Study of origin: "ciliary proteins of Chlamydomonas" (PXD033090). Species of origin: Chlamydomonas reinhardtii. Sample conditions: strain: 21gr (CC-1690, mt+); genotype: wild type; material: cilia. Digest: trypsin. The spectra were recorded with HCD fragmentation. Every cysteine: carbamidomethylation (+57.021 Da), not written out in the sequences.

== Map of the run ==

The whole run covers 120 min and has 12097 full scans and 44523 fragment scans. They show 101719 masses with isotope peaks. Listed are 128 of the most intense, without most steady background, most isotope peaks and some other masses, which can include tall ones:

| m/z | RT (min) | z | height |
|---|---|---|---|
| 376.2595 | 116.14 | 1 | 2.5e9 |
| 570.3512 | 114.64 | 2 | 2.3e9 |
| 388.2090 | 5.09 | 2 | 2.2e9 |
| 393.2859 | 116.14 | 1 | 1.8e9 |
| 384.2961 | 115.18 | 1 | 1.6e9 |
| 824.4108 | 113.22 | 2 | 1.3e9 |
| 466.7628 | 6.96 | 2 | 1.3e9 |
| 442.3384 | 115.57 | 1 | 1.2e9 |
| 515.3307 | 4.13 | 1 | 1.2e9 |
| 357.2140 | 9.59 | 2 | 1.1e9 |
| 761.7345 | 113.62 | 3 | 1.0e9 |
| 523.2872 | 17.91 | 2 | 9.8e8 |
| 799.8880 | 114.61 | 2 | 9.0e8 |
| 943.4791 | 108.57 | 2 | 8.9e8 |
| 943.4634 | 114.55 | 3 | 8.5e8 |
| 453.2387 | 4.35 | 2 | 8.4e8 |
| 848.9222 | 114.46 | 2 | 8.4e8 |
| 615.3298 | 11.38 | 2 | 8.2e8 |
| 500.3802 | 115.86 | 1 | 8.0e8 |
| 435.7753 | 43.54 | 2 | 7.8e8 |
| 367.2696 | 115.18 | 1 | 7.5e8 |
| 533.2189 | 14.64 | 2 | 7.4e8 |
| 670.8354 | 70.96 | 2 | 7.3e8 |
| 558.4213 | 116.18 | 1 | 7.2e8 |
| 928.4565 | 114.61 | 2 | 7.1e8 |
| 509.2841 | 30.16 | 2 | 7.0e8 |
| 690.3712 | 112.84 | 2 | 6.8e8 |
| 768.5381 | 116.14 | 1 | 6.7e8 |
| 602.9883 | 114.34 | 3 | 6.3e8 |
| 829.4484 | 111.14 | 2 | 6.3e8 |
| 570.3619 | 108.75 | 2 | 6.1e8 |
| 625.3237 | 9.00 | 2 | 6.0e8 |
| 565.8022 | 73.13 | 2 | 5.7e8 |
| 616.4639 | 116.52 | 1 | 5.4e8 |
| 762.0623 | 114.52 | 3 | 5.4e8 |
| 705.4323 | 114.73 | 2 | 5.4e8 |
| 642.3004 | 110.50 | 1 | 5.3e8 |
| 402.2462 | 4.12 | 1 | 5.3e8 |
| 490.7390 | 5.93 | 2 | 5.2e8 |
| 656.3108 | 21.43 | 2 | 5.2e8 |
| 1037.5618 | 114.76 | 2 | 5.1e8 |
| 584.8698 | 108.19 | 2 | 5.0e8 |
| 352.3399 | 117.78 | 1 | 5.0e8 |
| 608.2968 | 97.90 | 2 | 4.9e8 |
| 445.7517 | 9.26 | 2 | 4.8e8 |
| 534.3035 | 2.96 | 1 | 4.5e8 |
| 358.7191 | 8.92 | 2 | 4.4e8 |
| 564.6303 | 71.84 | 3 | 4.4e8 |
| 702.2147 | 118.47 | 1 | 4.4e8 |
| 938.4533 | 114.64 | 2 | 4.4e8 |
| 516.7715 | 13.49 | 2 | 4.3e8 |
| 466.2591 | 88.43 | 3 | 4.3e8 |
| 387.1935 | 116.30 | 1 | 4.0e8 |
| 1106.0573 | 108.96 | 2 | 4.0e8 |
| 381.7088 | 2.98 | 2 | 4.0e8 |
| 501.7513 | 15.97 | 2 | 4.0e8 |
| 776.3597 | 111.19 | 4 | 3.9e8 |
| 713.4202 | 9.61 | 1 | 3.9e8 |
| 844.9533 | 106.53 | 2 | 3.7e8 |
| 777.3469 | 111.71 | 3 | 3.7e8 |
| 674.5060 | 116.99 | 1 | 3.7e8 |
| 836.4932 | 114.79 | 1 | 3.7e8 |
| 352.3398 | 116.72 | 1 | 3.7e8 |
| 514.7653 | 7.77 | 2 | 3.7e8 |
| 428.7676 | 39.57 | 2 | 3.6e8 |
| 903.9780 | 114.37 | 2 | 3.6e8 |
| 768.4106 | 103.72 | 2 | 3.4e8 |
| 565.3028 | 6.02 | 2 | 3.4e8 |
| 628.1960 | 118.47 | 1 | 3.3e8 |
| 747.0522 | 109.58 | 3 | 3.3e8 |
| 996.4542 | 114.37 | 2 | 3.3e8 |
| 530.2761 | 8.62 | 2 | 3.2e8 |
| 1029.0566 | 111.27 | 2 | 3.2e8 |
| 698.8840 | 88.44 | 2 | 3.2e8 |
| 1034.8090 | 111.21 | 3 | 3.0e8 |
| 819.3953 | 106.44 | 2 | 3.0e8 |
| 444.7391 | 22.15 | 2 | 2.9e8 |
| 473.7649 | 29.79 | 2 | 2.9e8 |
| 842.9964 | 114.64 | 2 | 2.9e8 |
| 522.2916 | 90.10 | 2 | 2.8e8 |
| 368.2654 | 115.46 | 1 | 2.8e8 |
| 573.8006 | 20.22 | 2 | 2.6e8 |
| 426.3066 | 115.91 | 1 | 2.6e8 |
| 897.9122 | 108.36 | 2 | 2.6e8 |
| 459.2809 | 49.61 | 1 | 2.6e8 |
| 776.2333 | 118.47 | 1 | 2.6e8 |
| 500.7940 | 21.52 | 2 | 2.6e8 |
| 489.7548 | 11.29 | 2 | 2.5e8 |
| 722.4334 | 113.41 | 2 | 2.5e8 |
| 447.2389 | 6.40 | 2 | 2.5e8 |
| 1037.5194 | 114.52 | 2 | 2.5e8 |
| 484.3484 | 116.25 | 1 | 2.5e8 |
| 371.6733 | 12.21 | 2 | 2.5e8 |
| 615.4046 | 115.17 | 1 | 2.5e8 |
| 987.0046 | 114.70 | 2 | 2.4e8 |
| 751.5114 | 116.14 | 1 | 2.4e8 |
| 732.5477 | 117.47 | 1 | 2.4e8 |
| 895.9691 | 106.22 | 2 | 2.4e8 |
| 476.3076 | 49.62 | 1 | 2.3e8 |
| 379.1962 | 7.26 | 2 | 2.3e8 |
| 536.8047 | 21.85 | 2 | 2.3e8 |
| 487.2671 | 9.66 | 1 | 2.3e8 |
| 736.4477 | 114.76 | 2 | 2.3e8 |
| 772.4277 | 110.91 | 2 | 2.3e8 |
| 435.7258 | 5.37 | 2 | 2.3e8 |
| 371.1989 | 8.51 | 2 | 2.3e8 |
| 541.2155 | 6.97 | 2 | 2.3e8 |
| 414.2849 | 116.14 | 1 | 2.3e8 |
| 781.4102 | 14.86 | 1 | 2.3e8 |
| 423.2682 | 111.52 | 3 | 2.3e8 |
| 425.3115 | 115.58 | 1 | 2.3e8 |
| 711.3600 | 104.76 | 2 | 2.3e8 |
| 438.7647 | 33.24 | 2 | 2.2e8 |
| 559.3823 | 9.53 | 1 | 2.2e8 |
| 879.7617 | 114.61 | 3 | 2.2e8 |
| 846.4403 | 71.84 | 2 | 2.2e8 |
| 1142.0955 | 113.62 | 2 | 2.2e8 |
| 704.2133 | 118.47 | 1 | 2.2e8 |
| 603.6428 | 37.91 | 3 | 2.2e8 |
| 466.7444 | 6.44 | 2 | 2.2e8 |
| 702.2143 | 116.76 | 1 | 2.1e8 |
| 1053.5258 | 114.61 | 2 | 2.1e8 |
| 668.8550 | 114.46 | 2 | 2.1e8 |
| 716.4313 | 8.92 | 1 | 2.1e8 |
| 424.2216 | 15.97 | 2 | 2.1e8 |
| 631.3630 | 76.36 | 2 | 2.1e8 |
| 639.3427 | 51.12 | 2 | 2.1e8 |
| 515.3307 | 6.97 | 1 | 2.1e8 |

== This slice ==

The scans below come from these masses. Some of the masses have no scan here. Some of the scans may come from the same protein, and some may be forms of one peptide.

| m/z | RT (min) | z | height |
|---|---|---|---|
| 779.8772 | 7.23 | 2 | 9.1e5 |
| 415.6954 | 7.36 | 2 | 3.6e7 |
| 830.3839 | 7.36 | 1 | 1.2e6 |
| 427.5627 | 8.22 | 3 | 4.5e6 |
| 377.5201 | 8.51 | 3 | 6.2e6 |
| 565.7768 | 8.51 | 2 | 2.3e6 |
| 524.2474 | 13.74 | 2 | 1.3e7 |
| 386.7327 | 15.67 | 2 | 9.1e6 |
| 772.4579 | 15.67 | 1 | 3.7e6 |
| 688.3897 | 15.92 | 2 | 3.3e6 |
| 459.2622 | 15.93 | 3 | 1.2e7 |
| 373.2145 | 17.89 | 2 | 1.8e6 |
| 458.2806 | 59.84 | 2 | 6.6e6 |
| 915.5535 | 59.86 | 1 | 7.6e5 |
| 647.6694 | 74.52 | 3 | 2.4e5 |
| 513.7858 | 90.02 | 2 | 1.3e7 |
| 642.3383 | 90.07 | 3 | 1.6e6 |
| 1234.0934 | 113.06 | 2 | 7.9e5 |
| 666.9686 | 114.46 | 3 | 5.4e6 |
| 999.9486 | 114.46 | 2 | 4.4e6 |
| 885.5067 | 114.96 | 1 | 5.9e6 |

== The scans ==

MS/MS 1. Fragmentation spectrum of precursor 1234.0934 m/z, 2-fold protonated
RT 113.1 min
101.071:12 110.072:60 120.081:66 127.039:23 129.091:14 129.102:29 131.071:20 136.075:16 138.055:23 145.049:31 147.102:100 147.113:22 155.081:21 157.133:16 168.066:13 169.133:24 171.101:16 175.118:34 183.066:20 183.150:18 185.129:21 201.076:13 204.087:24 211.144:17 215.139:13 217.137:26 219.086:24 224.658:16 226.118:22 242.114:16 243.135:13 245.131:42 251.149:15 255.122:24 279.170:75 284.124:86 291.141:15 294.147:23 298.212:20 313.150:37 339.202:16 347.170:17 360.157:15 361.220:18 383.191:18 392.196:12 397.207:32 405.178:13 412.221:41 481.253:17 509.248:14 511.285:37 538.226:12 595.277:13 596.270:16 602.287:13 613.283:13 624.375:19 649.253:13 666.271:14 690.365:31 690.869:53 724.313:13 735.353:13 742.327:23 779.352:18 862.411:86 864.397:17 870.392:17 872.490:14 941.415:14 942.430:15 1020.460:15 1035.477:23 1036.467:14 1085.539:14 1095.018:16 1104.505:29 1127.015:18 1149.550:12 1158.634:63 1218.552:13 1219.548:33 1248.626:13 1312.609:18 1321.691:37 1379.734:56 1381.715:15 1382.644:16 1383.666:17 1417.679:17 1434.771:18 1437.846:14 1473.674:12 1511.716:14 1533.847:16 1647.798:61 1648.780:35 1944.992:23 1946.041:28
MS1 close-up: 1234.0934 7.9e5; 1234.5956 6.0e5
Potential peptides: {"LTPGELSEEQAYIQQ[Deamidated]LQDEM[Oxidation]K": 0.35, "LTPGELSEEQAYIQ[Deamidated]QLQDEM[Oxidation]K": 0.30, "LTPGELSEEQAYIQQLQDEM[Oxidation]K isolated at M+1": 0.15}
The 1 Da shift has two readings: isotope or deamidation.
Source protein: Uncharacterized protein (CHLRE_17g703850v5, A8IPZ5)
Fragment annotation for the first candidate: 101.071 immonium Q | 129.102 y1-H2O | 136.075 immonium Y | 147.113 y1 | 215.139 b2 | 294.147 y2 | 405.178 y3-H2O | 538.226 y4 | 649.253 y5-NH3 | 666.271 y5 | 779.352 y6 | 1036.467 y8 | 1095.018 y19-CH4SO++ | 1127.015 y19++ | 1149.550 y9 | 1312.609 y10 | 1383.666 y11 | 1511.716 y12

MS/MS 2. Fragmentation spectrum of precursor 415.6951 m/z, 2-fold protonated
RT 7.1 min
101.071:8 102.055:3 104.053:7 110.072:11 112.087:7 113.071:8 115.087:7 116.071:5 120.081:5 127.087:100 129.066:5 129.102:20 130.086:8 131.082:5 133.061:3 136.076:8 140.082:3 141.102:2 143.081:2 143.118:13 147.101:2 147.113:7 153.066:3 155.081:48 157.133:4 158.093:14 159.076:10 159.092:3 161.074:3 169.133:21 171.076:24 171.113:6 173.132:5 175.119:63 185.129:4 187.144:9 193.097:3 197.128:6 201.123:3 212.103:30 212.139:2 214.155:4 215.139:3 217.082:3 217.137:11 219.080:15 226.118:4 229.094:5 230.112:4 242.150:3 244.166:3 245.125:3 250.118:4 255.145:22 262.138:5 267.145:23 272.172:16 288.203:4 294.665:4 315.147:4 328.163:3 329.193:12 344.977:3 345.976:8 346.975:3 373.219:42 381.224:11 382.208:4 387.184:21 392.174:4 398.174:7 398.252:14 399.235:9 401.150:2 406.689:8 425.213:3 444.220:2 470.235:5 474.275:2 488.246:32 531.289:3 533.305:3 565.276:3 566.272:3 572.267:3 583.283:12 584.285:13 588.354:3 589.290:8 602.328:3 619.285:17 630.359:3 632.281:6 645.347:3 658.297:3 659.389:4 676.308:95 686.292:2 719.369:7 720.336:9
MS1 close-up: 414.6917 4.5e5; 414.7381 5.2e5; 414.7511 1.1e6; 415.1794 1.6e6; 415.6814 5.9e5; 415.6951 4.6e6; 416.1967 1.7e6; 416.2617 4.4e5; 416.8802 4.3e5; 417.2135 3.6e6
Potential peptides: {"GPGMDTPR": 0.99}
Source protein: Uncharacterized protein (CHLRE_17g703850v5, A8IPZ5)
Fragment annotation: 104.053 immonium M | 112.087 immonium R-NH3 | 127.087 a2 | 155.081 b2 | 158.093 y1-NH3 | 175.119 y1 | 212.103 b3 | 217.082 int. DT | 255.145 y2-NH3 | 272.172 y2 | 373.219 y3 | 387.184 y7++ | 401.150 int. PGMD | 406.689 precursor-H2O++ | 470.235 y4-H2O | 488.246 y4 | 619.285 y5 | 658.297 y6-H2O | 676.308 y6

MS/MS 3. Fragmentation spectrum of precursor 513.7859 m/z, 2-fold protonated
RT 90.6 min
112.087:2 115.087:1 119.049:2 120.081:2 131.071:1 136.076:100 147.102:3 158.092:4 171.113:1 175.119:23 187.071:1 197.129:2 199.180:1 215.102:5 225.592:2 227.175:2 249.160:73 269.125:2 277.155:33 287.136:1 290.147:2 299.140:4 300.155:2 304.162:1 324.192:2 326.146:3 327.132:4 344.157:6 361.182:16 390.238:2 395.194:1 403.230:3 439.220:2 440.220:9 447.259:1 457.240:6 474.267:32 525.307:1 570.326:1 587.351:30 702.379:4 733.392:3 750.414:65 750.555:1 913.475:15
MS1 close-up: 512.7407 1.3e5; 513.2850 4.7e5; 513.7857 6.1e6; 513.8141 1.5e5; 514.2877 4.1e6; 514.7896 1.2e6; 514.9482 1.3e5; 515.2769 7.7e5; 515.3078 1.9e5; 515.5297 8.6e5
Potential peptides: {"LYYLLGER": 0.99}
Source protein: Uncharacterized protein (CHLRE_17g703850v5, A8IPZ5)
Fragment annotation: 112.087 immonium R-NH3 | 136.076 immonium Y | 158.092 y1-NH3 | 171.113 int. LG | 175.119 y1 | 187.071 int. GE | 199.180 int. LL-CO | 227.175 int. LL | 249.160 a2 | 277.155 b2 | 287.136 y2-NH3 | 299.140 int. YY-CO | 300.155 int. LGE | 304.162 y2 | 327.132 int. YY | 344.157 y3-NH3 | 361.182 y3 | 390.238 int. YLL | 440.220 b3 | 447.259 int. YLLG | 457.240 y7++ | 474.267 y4 | 570.326 y5-NH3 | 587.351 y5 | 733.392 y6-NH3 | 750.414 y6 | 913.475 y7

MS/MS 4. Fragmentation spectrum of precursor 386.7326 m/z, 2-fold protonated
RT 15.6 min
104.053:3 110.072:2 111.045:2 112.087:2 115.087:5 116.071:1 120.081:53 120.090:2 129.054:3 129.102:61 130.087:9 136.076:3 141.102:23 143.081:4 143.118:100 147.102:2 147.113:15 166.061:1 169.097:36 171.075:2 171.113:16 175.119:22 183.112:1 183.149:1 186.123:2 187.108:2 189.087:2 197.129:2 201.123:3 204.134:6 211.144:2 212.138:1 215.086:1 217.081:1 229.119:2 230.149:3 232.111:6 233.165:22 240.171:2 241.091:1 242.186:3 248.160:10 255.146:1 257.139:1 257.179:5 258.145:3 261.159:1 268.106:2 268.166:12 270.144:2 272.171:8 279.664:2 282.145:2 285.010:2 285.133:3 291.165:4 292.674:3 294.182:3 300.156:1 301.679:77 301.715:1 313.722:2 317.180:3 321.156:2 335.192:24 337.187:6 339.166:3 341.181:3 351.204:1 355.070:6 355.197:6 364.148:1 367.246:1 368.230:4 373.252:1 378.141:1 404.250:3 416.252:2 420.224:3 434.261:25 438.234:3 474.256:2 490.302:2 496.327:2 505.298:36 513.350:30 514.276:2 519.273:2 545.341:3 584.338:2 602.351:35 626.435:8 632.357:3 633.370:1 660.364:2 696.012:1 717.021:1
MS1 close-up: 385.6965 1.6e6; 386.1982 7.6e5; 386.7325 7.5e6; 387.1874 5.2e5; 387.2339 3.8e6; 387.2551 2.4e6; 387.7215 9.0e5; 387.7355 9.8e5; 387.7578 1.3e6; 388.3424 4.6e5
Potential peptides: {"GLPAVSTK": 0.99}
Source protein: Uncharacterized protein (CHLRE_17g703850v5, A8IPZ5)
Fragment annotation: 129.102 y1-H2O | 130.087 y1-NH3 | 141.102 int. PA-CO | 143.118 a2 | 147.113 y1 | 169.097 int. PA | 171.075 int. ST-H2O | 171.113 b2 | 183.149 int. LP-CO | 187.108 int. VS | 189.087 int. ST | 211.144 int. LP | 230.149 y2-H2O | 240.171 a3 | 248.160 y2 | 258.145 int. AVS | 268.166 b3 | 292.674 y6-H2O++ | 301.679 y6++ | 317.180 y3-H2O | 335.192 y3 | 355.197 int. PAVS | 416.252 y4-H2O | 434.261 y4 | 505.298 y5 | 584.338 y6-H2O | 602.351 y6

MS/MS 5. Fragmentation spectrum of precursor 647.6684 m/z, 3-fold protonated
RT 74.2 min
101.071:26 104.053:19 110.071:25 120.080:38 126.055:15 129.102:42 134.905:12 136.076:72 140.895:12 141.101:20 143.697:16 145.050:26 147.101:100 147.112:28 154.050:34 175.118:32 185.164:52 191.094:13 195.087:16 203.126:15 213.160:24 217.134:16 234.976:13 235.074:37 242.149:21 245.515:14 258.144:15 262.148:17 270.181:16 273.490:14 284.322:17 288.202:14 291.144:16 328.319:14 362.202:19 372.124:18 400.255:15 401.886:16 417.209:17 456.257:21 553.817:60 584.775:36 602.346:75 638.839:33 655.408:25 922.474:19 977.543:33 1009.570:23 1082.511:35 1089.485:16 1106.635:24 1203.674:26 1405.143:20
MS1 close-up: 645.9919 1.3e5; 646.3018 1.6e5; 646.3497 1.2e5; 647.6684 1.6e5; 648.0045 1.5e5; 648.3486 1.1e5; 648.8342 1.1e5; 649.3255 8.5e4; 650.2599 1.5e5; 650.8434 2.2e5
Potential peptides: {"SM[Oxidation]SPFTAPPPAGTVKPPSR": 0.90}
Source protein: Uncharacterized protein (CHLRE_17g703850v5, A8IPZ5)
Fragment annotation: 104.053 immonium M | 120.080 immonium F | 175.118 y1 | 235.074 b2 | 258.144 int. GTV | 262.148 y2 | 417.209 int. PFTA | 456.257 y4 | 553.817 y11++ | 602.346 y12++ | 1009.570 y10 | 1082.511 b11-H2O | 1106.635 y11 | 1203.674 y12

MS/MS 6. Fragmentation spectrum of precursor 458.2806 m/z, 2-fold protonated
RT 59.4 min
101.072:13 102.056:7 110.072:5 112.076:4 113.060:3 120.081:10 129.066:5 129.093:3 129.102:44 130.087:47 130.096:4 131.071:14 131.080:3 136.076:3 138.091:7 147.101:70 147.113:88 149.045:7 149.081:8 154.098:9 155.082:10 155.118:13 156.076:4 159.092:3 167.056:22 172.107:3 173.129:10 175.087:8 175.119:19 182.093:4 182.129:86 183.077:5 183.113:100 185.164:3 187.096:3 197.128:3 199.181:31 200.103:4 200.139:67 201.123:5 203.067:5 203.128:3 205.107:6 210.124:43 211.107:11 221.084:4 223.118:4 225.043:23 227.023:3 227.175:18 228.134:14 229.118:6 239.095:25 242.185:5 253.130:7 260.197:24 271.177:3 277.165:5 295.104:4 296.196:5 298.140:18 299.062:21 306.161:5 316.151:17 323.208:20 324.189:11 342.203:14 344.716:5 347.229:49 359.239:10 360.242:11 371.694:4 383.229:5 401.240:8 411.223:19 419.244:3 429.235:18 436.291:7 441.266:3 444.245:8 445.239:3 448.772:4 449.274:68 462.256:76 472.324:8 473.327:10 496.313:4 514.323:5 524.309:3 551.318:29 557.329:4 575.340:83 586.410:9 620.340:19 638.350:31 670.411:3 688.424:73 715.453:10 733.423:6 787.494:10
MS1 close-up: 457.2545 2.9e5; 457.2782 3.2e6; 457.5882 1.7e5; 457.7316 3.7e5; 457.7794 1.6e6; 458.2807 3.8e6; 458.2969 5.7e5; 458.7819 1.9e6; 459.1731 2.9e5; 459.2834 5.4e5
Potential peptides: {"QVLLDSIK": 0.99}
Source protein: Uncharacterized protein (CHLRE_17g703850v5, A8IPZ5)
Fragment annotation: 101.072 a1 | 129.102 y1-H2O | 130.087 y1-NH3 | 147.113 y1 | 173.129 int. SI-CO | 183.113 int. SI-H2O | 199.181 int. LL-CO | 200.139 a2 | 201.123 int. SI | 203.067 int. DS | 210.124 b2-H2O | 211.107 b2-NH3 | 223.118 y4-NH3++ | 227.175 int. LL | 228.134 b2 | 229.118 int. LD | 242.185 y2-H2O | 260.197 y2 | 298.140 int. LDS-H2O | 316.151 int. LDS | 323.208 b3-H2O | 324.189 b3-NH3 | 342.203 int. LLD | 344.716 y6++ | 347.229 y3 | 429.235 int. LLDS | 436.291 b4-H2O | 444.245 y4-H2O | 449.274 precursor-H2O++ | 462.256 y4 | 551.318 b5-H2O | 557.329 y5-H2O | 575.340 y5 | 638.350 b6-H2O | 670.411 y6-H2O | 688.424 y6 | 787.494 y7

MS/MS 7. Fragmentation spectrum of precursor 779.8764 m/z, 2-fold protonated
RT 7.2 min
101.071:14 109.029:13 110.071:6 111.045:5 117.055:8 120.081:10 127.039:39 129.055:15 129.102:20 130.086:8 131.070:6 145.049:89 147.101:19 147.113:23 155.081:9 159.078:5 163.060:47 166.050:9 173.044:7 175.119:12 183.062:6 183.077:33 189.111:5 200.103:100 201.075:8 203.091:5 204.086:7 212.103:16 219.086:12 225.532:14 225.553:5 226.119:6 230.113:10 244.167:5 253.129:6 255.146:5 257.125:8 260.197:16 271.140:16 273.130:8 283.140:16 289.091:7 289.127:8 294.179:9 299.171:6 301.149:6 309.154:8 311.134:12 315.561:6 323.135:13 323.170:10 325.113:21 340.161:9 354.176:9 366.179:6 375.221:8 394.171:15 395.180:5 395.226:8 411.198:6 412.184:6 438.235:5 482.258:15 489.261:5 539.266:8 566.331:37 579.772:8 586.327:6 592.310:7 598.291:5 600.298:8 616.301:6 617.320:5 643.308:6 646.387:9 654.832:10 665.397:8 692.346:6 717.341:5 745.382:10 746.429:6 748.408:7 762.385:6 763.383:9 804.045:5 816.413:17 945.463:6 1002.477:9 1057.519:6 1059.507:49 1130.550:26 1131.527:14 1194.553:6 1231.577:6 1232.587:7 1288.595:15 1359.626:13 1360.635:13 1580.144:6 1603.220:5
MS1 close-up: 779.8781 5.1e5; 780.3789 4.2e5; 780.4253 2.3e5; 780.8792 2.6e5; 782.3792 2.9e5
Potential peptides: {"AQAGTAGGEAQQNDIK": 0.99}
Source protein: Uncharacterized protein (CHLRE_17g703850v5, A8IPZ5)
Fragment annotation: 101.071 immonium Q | 129.102 y1-H2O | 130.086 y1-NH3 | 147.113 y1 | 183.077 b2-NH3 | 200.103 b2 | 212.103 int. AGT-H2O | 230.113 int. AGT | 253.129 b3-H2O | 257.125 int. QAG | 260.197 y2 | 271.140 b3 | 301.149 int. AGTA | 311.134 b4-NH3 | 375.221 y3 | 411.198 b5-H2O | 412.184 b5-NH3 | 489.261 y4 | 539.266 b7-H2O | 600.298 y5-NH3 | 616.301 y12++ | 617.320 y5 | 745.382 y6 | 816.413 y7 | 945.463 y8 | 1002.477 y9 | 1059.507 y10 | 1130.550 y11 | 1231.577 y12 | 1232.587 y12 13C | 1288.595 y13 | 1359.626 y14 | 1360.635 y14 13C

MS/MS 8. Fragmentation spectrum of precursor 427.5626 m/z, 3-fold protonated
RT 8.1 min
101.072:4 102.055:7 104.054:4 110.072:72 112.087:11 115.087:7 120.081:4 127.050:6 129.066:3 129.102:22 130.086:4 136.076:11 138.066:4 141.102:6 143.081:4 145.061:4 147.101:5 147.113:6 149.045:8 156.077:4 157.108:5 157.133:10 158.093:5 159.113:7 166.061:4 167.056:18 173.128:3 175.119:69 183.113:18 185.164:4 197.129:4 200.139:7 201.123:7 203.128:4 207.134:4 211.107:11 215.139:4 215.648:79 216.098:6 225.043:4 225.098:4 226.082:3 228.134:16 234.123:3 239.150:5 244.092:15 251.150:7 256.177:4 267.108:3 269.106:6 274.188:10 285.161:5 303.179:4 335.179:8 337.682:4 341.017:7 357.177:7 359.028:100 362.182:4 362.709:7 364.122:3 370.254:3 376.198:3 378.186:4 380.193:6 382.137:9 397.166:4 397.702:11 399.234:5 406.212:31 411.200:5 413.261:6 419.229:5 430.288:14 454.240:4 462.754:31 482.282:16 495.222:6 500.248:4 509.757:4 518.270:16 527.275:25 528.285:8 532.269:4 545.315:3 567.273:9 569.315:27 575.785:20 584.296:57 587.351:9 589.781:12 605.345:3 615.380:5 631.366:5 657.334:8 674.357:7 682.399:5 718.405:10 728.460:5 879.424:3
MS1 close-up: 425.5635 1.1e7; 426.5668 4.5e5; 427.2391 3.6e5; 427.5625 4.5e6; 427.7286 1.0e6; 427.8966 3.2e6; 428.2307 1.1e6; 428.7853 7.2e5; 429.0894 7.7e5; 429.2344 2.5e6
Potential peptides: {"LNELHEDVRR": 0.99}
Source protein: Uncharacterized protein (CHLRE_17g703850v5, A8IPZ5)
Fragment annotation: 102.055 immonium E | 110.072 immonium H | 112.087 immonium R-NH3 | 157.108 y1-H2O | 158.093 y1-NH3 | 175.119 y1 | 200.139 a2 | 207.134 y3-NH3++ | 211.107 b2-NH3 | 215.648 y3++ | 216.098 int. NE-CO | 226.082 int. NE-H2O | 228.134 b2 | 244.092 int. NE | 251.150 int. LH | 256.177 int. VR | 267.108 int. HE | 337.682 y5++ | 357.177 b3 | 362.182 int. ELH-H2O | 364.122 int. HED-H2O | 380.193 int. ELH | 382.137 int. HED | 397.702 y6-NH3++ | 406.212 y6++ | 413.261 y3-NH3 | 430.288 y3 | 454.240 y7-NH3++ | 462.754 y7++ | 495.222 int. LHED | 500.248 int. EDVR | 518.270 y8-H2O++ | 527.275 y8++ | 528.285 y4-NH3 | 545.315 y4 | 575.785 y9-NH3++ | 584.296 y9++ | 657.334 y5-NH3 | 674.357 y5

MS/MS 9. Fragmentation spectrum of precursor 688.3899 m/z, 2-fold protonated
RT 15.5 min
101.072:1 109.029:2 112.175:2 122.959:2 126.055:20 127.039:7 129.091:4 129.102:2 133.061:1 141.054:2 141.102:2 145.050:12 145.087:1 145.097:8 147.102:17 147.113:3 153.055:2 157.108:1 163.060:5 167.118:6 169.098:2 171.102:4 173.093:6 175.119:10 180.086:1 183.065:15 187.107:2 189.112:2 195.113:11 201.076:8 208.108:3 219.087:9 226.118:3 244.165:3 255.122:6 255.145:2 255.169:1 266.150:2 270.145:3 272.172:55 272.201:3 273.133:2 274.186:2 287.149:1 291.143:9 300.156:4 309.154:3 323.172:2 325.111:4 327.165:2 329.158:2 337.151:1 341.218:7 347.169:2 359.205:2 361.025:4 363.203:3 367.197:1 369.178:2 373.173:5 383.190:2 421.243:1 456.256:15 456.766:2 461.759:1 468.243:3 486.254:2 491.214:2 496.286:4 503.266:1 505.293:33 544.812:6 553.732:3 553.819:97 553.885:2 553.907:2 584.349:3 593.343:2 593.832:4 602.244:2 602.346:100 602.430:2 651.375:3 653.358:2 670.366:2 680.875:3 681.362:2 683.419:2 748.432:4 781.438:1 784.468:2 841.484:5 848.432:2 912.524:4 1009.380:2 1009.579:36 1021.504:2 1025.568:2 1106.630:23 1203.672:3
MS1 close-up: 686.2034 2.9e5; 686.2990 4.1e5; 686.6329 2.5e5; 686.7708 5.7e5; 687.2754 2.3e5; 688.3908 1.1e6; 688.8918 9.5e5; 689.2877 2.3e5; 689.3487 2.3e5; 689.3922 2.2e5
Compared with scan 5, this peptide measures about 565.22 Da lighter. The peaks in common include that scan's y1, y4, y10, y11, y11++ and y12++.
Potential peptides: {"TAPPPAGTVKPPSR": 0.98}
Source protein: Uncharacterized protein (CHLRE_17g703850v5, A8IPZ5)
Fragment annotation: 141.102 int. AP-CO | 145.097 a2 | 157.108 y1-H2O | 167.118 int. PP-CO | 169.098 int. AP | 173.093 b2 | 175.119 y1 | 195.113 int. PP | 226.118 int. PAG | 266.150 int. APP | 270.145 b3 | 323.172 int. PPAG | 327.165 int. PAGT | 359.205 y3 | 363.203 int. APPP | 367.197 b4 | 421.243 y8++ | 456.256 y4 | 456.766 y9++ | 496.286 y10-H2O++ | 505.293 y10++ | 544.812 y11-H2O++ | 553.819 y11++ | 584.349 y5 | 593.343 y12-H2O++ | 593.832 y12-NH3++ | 602.346 y12++ | 683.419 y6 | 784.468 y7 | 841.484 y8 | 912.524 y9 | 1009.579 y10 | 1106.630 y11

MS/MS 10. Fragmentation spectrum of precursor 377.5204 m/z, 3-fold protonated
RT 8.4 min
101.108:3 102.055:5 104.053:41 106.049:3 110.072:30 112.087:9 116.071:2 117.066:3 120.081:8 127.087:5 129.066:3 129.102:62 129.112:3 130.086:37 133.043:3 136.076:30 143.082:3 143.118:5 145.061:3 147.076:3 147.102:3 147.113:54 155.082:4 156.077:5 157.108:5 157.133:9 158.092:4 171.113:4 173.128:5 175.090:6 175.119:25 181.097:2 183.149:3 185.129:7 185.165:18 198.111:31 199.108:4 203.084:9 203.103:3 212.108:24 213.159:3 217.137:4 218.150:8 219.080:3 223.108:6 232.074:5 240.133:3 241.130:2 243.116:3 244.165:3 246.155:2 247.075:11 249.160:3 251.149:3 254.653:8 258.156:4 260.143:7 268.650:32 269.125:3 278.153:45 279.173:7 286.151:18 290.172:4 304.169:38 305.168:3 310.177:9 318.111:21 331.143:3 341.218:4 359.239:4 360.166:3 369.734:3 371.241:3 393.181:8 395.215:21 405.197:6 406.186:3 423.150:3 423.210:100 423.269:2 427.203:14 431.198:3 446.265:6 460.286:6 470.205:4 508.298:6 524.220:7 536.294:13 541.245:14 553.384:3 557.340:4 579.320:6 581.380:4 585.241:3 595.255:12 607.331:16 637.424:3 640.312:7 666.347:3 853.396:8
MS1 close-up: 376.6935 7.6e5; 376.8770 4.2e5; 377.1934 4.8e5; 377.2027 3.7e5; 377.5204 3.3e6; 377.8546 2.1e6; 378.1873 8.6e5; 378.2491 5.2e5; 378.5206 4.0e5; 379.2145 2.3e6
Potential peptides: {"REHLAMDMK": 0.99}
Source protein: Uncharacterized protein (CHLRE_17g703850v5, A8IPZ5)
Fragment annotation: 101.108 immonium K | 102.055 immonium E | 104.053 immonium M | 110.072 immonium H | 112.087 immonium R-NH3 | 129.102 y1-H2O | 129.112 a1 | 130.086 y1-NH3 | 147.113 y1 | 157.133 int. LA-CO | 175.090 int. AM-CO | 185.129 int. LA | 203.084 int. AM | 203.103 b3-H2O++ | 212.108 b3++ | 219.080 int. MD-CO | 247.075 int. MD | 251.149 int. HL | 258.156 a2 | 260.143 y2-H2O | 268.650 b4++ | 269.125 b2-NH3 | 278.153 y2 | 286.151 b2 | 304.169 b5++ | 318.111 int. AMD | 393.181 y3 | 395.215 a3 | 405.197 b3-H2O | 406.186 b3-NH3 | 423.210 b3 | 427.203 b7++ | 431.198 int. LAMD | 508.298 a4 | 524.220 y4 | 536.294 b4 | 595.255 y5 | 607.331 b5 | 853.396 b7

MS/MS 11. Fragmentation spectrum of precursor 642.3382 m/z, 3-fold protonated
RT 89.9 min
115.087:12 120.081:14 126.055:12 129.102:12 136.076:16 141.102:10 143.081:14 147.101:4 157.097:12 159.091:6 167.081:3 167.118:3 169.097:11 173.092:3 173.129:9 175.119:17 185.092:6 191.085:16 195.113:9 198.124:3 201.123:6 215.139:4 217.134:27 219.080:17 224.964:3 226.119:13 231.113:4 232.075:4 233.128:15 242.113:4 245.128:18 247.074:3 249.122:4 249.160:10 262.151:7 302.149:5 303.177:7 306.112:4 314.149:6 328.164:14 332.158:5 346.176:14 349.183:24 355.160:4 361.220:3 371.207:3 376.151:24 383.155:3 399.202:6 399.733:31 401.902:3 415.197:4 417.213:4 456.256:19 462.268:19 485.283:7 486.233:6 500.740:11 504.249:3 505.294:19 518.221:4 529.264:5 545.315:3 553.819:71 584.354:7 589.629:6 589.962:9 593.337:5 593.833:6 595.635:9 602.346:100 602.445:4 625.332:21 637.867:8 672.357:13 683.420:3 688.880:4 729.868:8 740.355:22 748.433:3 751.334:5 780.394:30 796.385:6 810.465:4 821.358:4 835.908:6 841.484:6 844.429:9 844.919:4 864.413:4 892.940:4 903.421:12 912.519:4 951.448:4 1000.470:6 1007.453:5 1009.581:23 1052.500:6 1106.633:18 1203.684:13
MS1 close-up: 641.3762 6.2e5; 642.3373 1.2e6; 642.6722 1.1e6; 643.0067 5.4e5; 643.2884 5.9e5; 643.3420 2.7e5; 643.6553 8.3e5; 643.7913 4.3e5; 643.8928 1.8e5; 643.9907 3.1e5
Against scan 5, the neutral mass is about 15.99 Da lighter. The peaks in common include scan 5's y1, y2, y4, y10, y11, y11++, y12 and y12++. Shifted by that mass: scan 5's b2 to 219.080.
Potential peptides: {"SMSPFTAPPPAGTVKPPSR": 0.99}
Source protein: Uncharacterized protein (CHLRE_17g703850v5, A8IPZ5)
Fragment annotation: 120.081 immonium F | 175.119 y1 | 191.085 a2 | 219.080 b2 | 226.119 int. PAG | 245.128 y2-NH3 | 262.151 y2 | 306.112 b3 | 328.164 int. PFT-H2O | 346.176 int. PFT | 417.213 int. PFTA | 456.256 y4 | 505.294 y10++ | 553.819 y11++ | 584.354 y5 | 593.337 y12-H2O++ | 593.833 y12-NH3++ | 602.346 y12++ | 637.867 y13++ | 683.420 y6 | 841.484 y8 | 912.519 y9 | 1009.581 y10 | 1106.633 y11 | 1203.684 y12

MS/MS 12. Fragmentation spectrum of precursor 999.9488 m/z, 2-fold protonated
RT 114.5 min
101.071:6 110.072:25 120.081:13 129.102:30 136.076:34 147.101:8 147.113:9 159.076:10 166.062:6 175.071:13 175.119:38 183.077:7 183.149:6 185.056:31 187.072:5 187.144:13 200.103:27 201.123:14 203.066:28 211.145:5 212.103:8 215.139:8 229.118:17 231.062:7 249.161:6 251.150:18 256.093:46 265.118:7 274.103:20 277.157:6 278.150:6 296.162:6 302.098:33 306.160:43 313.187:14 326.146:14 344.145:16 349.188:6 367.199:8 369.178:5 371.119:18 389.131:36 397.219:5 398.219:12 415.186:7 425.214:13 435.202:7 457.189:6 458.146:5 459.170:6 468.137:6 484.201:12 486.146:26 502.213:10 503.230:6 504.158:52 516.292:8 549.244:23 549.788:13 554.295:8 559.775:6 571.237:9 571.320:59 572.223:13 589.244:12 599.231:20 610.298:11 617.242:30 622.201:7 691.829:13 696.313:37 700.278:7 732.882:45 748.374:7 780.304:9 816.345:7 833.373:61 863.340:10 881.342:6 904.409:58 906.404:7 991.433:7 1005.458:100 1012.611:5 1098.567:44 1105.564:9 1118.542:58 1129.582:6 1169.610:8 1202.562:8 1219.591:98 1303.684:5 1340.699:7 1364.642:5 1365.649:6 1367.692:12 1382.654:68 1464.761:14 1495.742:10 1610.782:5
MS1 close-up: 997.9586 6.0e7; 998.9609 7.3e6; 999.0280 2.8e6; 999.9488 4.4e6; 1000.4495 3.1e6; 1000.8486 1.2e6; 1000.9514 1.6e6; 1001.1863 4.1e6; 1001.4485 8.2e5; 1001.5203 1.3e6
Potential peptides: {"DSADDLYTLTAHFNEMR": 0.99}
Source protein: Uncharacterized protein (CHLRE_17g703850v5, A8IPZ5)
Fragment annotation: 110.072 immonium H | 120.081 immonium F | 136.076 immonium Y | 159.076 int. SA | 175.071 a2 | 175.119 y1 | 185.056 b2-H2O | 187.072 int. AD | 187.144 int. TL-CO | 201.123 int. DL-CO | 203.066 b2 | 215.139 int. TL | 229.118 int. DL | 231.062 int. DD | 249.161 int. LY-CO | 256.093 b3-H2O | 265.118 int. YT | 274.103 b3 | 277.157 int. LY | 302.098 int. ADD | 306.160 y2 | 344.145 int. DDL | 371.119 b4-H2O | 389.131 b4 | 435.202 y3 | 486.146 b5-H2O | 503.230 y8++ | 504.158 b5 | 549.244 y4 | 559.775 y9++ | 589.244 a6 | 599.231 b6-H2O | 610.298 y10++ | 617.242 b6 | 691.829 y11++ | 696.313 y5 | 748.374 y12++ | 780.304 b7 | 816.345 y6-NH3 | 833.373 y6 | 863.340 b8-H2O | 904.409 y7 | 991.433 precursor-NH3++ | 1005.458 y8 | 1118.542 y9 | 1202.562 y10-NH3 | 1219.591 y10 | 1364.642 y11-H2O | 1365.649 y11-H2O 13C | 1382.654 y11 | 1495.742 y12

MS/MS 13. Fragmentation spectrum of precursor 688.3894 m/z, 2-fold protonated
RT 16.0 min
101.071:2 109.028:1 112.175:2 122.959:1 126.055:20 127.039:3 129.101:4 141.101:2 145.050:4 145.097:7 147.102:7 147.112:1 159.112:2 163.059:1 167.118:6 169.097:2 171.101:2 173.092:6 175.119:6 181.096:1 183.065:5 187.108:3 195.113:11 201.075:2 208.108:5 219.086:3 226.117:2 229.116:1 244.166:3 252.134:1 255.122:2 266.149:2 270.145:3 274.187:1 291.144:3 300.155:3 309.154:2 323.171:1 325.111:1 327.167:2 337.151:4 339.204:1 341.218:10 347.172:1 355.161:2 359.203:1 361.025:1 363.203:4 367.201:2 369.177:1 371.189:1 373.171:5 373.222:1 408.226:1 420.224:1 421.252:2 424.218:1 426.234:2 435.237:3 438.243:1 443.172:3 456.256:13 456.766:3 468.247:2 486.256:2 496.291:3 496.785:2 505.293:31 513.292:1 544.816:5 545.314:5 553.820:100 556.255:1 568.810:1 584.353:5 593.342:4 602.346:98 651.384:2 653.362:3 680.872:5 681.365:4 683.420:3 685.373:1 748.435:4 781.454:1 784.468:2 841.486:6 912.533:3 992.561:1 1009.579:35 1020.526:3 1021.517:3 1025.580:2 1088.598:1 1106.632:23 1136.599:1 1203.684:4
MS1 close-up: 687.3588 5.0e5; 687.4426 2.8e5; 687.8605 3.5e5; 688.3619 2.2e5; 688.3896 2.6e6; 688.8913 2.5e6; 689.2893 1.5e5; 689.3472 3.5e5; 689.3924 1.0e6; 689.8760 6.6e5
Same precursor as scan 9. The peaks in common include scan 9's y8++, y9, y9++, y10, y10++, y11, y11++ and y12++.
Potential peptides: {"TAPPPAGTVKPPSR": 0.99}
Source protein: Uncharacterized protein (CHLRE_17g703850v5, A8IPZ5)
Fragment annotation: 141.101 int. AP-CO | 145.097 a2 | 167.118 int. PP-CO | 169.097 int. AP | 173.092 b2 | 175.119 y1 | 195.113 int. PP | 226.117 int. PAG | 252.134 b3-H2O | 266.149 int. APP | 270.145 b3 | 323.171 int. PPAG | 327.167 int. PAGT | 339.204 a4 | 359.203 y3 | 363.203 int. APPP | 367.201 b4 | 420.224 int. PPPAG | 421.252 y8++ | 424.218 int. PPAGT | 426.234 int. PAGTV | 438.243 y4-H2O | 456.256 y4 | 456.766 y9++ | 496.291 y10-H2O++ | 496.785 y10-NH3++ | 505.293 y10++ | 544.816 y11-H2O++ | 545.314 y11-H2O++ 13C | 553.820 y11++ | 584.353 y5 | 593.342 y12-H2O++ | 602.346 y12++ | 683.420 y6 | 784.468 y7 | 841.486 y8 | 912.533 y9 | 992.561 y10-NH3 | 1009.579 y10 | 1106.632 y11 | 1203.684 y12

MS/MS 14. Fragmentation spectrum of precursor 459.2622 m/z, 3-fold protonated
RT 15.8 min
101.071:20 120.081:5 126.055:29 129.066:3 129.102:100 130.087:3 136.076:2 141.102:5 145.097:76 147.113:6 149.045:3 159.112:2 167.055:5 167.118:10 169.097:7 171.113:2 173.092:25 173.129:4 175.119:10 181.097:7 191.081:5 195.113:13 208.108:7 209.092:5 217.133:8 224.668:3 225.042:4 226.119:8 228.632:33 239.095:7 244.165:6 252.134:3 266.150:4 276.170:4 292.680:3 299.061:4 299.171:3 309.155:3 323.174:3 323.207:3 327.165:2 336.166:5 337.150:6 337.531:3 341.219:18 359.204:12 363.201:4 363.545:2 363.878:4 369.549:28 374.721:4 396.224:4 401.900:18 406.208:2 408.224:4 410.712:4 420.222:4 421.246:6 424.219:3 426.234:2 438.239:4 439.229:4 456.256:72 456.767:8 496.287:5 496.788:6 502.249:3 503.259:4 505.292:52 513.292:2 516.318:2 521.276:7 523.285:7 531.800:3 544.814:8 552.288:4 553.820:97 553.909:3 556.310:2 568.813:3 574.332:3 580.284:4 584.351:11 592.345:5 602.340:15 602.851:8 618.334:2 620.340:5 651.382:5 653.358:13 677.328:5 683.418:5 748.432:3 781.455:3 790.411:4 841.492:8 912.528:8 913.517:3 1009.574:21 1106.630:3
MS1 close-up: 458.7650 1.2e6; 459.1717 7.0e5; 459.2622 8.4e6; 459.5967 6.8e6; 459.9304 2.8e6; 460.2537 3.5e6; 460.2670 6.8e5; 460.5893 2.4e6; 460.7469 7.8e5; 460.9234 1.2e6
Same neutral mass as scan 9, at another charge and at about the same time. Shared peaks include that scan's y8++, y9, y9++, y10, y10++, y11, y11++ and y12++.
Potential peptides: {"TAPPPAGTVKPPSR": 0.99}
Source protein: Uncharacterized protein (CHLRE_17g703850v5, A8IPZ5)
Fragment annotation: 101.071 int. AG-CO | 129.066 int. AG | 141.102 int. AP-CO | 145.097 a2 | 167.118 int. PP-CO | 169.097 int. AP | 173.092 b2 | 175.119 y1 | 195.113 int. PP | 226.119 int. PAG | 228.632 y4++ | 252.134 b3-H2O | 266.150 int. APP | 292.680 y5++ | 323.174 int. PPAG | 323.207 int. KPP | 327.165 int. PAGT | 359.204 y3 | 363.201 int. APPP | 369.549 y11+++ | 401.900 y12+++ | 420.222 int. PPPAG | 421.246 y8++ | 424.219 int. PPAGT | 426.234 int. PAGTV | 439.229 y4-NH3 | 456.256 y4 | 456.767 y9++ | 496.287 y10-H2O++ | 496.788 y10-H2O++ 13C | 505.292 y10++ | 521.276 int. PPPAGT | 523.285 int. PPAGTV | 544.814 y11-H2O++ | 553.820 y11++ | 584.351 y5 | 602.340 y12++ | 683.418 y6 | 841.492 y8 | 912.528 y9 | 1009.574 y10 | 1106.630 y11

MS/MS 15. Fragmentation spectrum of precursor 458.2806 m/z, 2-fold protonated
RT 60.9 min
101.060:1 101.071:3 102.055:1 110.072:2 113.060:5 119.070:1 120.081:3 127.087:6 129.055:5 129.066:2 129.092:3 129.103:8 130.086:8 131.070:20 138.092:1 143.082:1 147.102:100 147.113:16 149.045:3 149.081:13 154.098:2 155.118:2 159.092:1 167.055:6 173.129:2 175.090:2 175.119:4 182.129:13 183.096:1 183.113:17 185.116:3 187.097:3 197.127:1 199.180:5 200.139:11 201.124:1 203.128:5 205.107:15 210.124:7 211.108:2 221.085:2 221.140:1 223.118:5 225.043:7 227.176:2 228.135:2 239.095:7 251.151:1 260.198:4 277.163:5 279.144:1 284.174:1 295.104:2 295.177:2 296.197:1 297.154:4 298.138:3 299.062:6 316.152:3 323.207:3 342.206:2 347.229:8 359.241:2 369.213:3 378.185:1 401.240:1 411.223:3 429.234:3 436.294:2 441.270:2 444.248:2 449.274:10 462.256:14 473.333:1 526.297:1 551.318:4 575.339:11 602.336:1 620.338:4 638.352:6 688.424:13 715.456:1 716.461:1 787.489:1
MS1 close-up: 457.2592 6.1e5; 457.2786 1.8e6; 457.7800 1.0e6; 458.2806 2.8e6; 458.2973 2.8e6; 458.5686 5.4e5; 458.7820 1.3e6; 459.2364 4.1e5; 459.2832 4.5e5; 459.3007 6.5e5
Same precursor as scan 6, but 2 min later. Shared peaks include that scan's b2, y1, y2, y3, y4, y5, y6 and y7.
Potential peptides: {"QVLLDSIK": 0.99}
Source protein: Uncharacterized protein (CHLRE_17g703850v5, A8IPZ5)
Fragment annotation: 101.071 a1 | 129.103 y1-H2O | 130.086 y1-NH3 | 147.113 y1 | 200.139 a2 | 210.124 b2-H2O | 211.108 b2-NH3 | 223.118 y4-NH3++ | 228.135 b2 | 260.198 y2 | 298.138 int. LDS-H2O | 316.152 int. LDS | 323.207 b3-H2O | 347.229 y3 | 429.234 int. LLDS | 436.294 b4-H2O | 441.270 int. VLLD | 444.248 y4-H2O | 449.274 precursor-H2O++ | 462.256 y4 | 551.318 b5-H2O | 575.339 y5 | 638.352 b6-H2O | 688.424 y6 | 787.489 y7

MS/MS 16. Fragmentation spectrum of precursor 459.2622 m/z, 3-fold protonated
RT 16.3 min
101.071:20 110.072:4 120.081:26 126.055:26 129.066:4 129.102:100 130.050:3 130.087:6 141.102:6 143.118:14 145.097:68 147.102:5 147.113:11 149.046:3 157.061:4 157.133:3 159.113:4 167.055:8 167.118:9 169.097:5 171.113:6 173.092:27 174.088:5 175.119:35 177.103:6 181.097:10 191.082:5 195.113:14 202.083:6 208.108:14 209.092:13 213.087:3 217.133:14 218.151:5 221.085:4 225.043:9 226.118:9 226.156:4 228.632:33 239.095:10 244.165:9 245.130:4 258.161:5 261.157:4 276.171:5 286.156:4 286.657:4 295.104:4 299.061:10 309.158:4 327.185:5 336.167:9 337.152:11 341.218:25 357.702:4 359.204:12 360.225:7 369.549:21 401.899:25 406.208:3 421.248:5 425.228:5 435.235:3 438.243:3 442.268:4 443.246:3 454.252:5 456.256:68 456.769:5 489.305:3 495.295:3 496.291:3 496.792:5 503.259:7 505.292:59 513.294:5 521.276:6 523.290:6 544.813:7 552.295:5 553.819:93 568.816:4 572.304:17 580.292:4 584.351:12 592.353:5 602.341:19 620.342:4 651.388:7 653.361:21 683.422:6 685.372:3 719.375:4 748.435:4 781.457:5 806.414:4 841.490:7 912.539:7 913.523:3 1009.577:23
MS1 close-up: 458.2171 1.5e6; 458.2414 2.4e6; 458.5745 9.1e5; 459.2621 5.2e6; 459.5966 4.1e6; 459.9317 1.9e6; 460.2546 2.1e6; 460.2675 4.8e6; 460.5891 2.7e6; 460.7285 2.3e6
The same precursor as scan 14. Recurring here: that scan's y8++, y9++, y10, y10++, y11++, y11+++, y12++ and y12+++.
Potential peptides: {"TAPPPAGTVKPPSR": 0.99}
Source protein: Uncharacterized protein (CHLRE_17g703850v5, A8IPZ5)
Fragment annotation: 101.071 int. AG-CO | 129.066 int. AG | 141.102 int. AP-CO | 145.097 a2 | 167.118 int. PP-CO | 169.097 int. AP | 173.092 b2 | 175.119 y1 | 195.113 int. PP | 226.118 int. PAG | 226.156 int. KP | 228.632 y4++ | 359.204 y3 | 369.549 y11+++ | 401.899 y12+++ | 421.248 y8++ | 438.243 y4-H2O | 456.256 y4 | 456.769 y9++ | 496.291 y10-H2O++ | 505.292 y10++ | 523.290 int. PPAGTV | 544.813 y11-H2O++ | 553.819 y11++ | 584.351 y5 | 602.341 y12++ | 683.422 y6 | 841.490 y8 | 1009.577 y10

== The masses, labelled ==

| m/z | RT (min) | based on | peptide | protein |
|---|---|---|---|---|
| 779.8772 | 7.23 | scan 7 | AQAGTAGGEAQQNDIK | Uncharacterized protein (A8IPZ5) |
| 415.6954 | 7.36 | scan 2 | GPGMDTPR | Uncharacterized protein (A8IPZ5) |
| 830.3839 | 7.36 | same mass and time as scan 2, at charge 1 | GPGMDTPR | Uncharacterized protein (A8IPZ5) |
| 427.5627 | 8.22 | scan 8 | LNELHEDVRR | Uncharacterized protein (A8IPZ5) |
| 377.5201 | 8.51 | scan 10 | REHLAMDMK | Uncharacterized protein (A8IPZ5) |
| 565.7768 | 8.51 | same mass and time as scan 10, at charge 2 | REHLAMDMK | Uncharacterized protein (A8IPZ5) |
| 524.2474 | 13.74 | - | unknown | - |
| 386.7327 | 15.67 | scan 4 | GLPAVSTK | Uncharacterized protein (A8IPZ5) |
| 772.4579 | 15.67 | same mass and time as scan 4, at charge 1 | GLPAVSTK | Uncharacterized protein (A8IPZ5) |
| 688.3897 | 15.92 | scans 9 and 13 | TAPPPAGTVKPPSR | Uncharacterized protein (A8IPZ5) |
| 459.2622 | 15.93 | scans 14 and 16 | TAPPPAGTVKPPSR | Uncharacterized protein (A8IPZ5) |
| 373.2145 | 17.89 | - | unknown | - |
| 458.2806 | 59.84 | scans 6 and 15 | QVLLDSIK | Uncharacterized protein (A8IPZ5) |
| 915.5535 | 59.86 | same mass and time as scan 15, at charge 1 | QVLLDSIK | Uncharacterized protein (A8IPZ5) |
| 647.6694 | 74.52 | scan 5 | SM[Oxidation]SPFTAPPPAGTVKPPSR | Uncharacterized protein (A8IPZ5) |
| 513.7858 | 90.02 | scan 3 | LYYLLGER | Uncharacterized protein (A8IPZ5) |
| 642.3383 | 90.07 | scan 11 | SMSPFTAPPPAGTVKPPSR | Uncharacterized protein (A8IPZ5) |
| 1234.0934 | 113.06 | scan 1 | LTPGELSEEQAYIQQ[Deamidated]LQDEM[Oxidation]K (uncertain) | Uncharacterized protein (A8IPZ5) |
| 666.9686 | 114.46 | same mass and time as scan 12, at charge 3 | DSADDLYTLTAHFNEMR | Uncharacterized protein (A8IPZ5) |
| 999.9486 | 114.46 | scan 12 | DSADDLYTLTAHFNEMR | Uncharacterized protein (A8IPZ5) |
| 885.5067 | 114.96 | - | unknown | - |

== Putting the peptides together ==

- Scans 1, 2, 3, 4, 5, 6, 7, 8, 9, 10, 11, 12, 13, 14, 15 and 16: 11 peptides of Uncharacterized protein (CHLRE_17g703850v5, A8IPZ5). These scans cover residues 38-64, 68-75, 100-107, 111-126, 139-148, 166-186, 201-208, 211-219 and 229-245 of its 749 residues.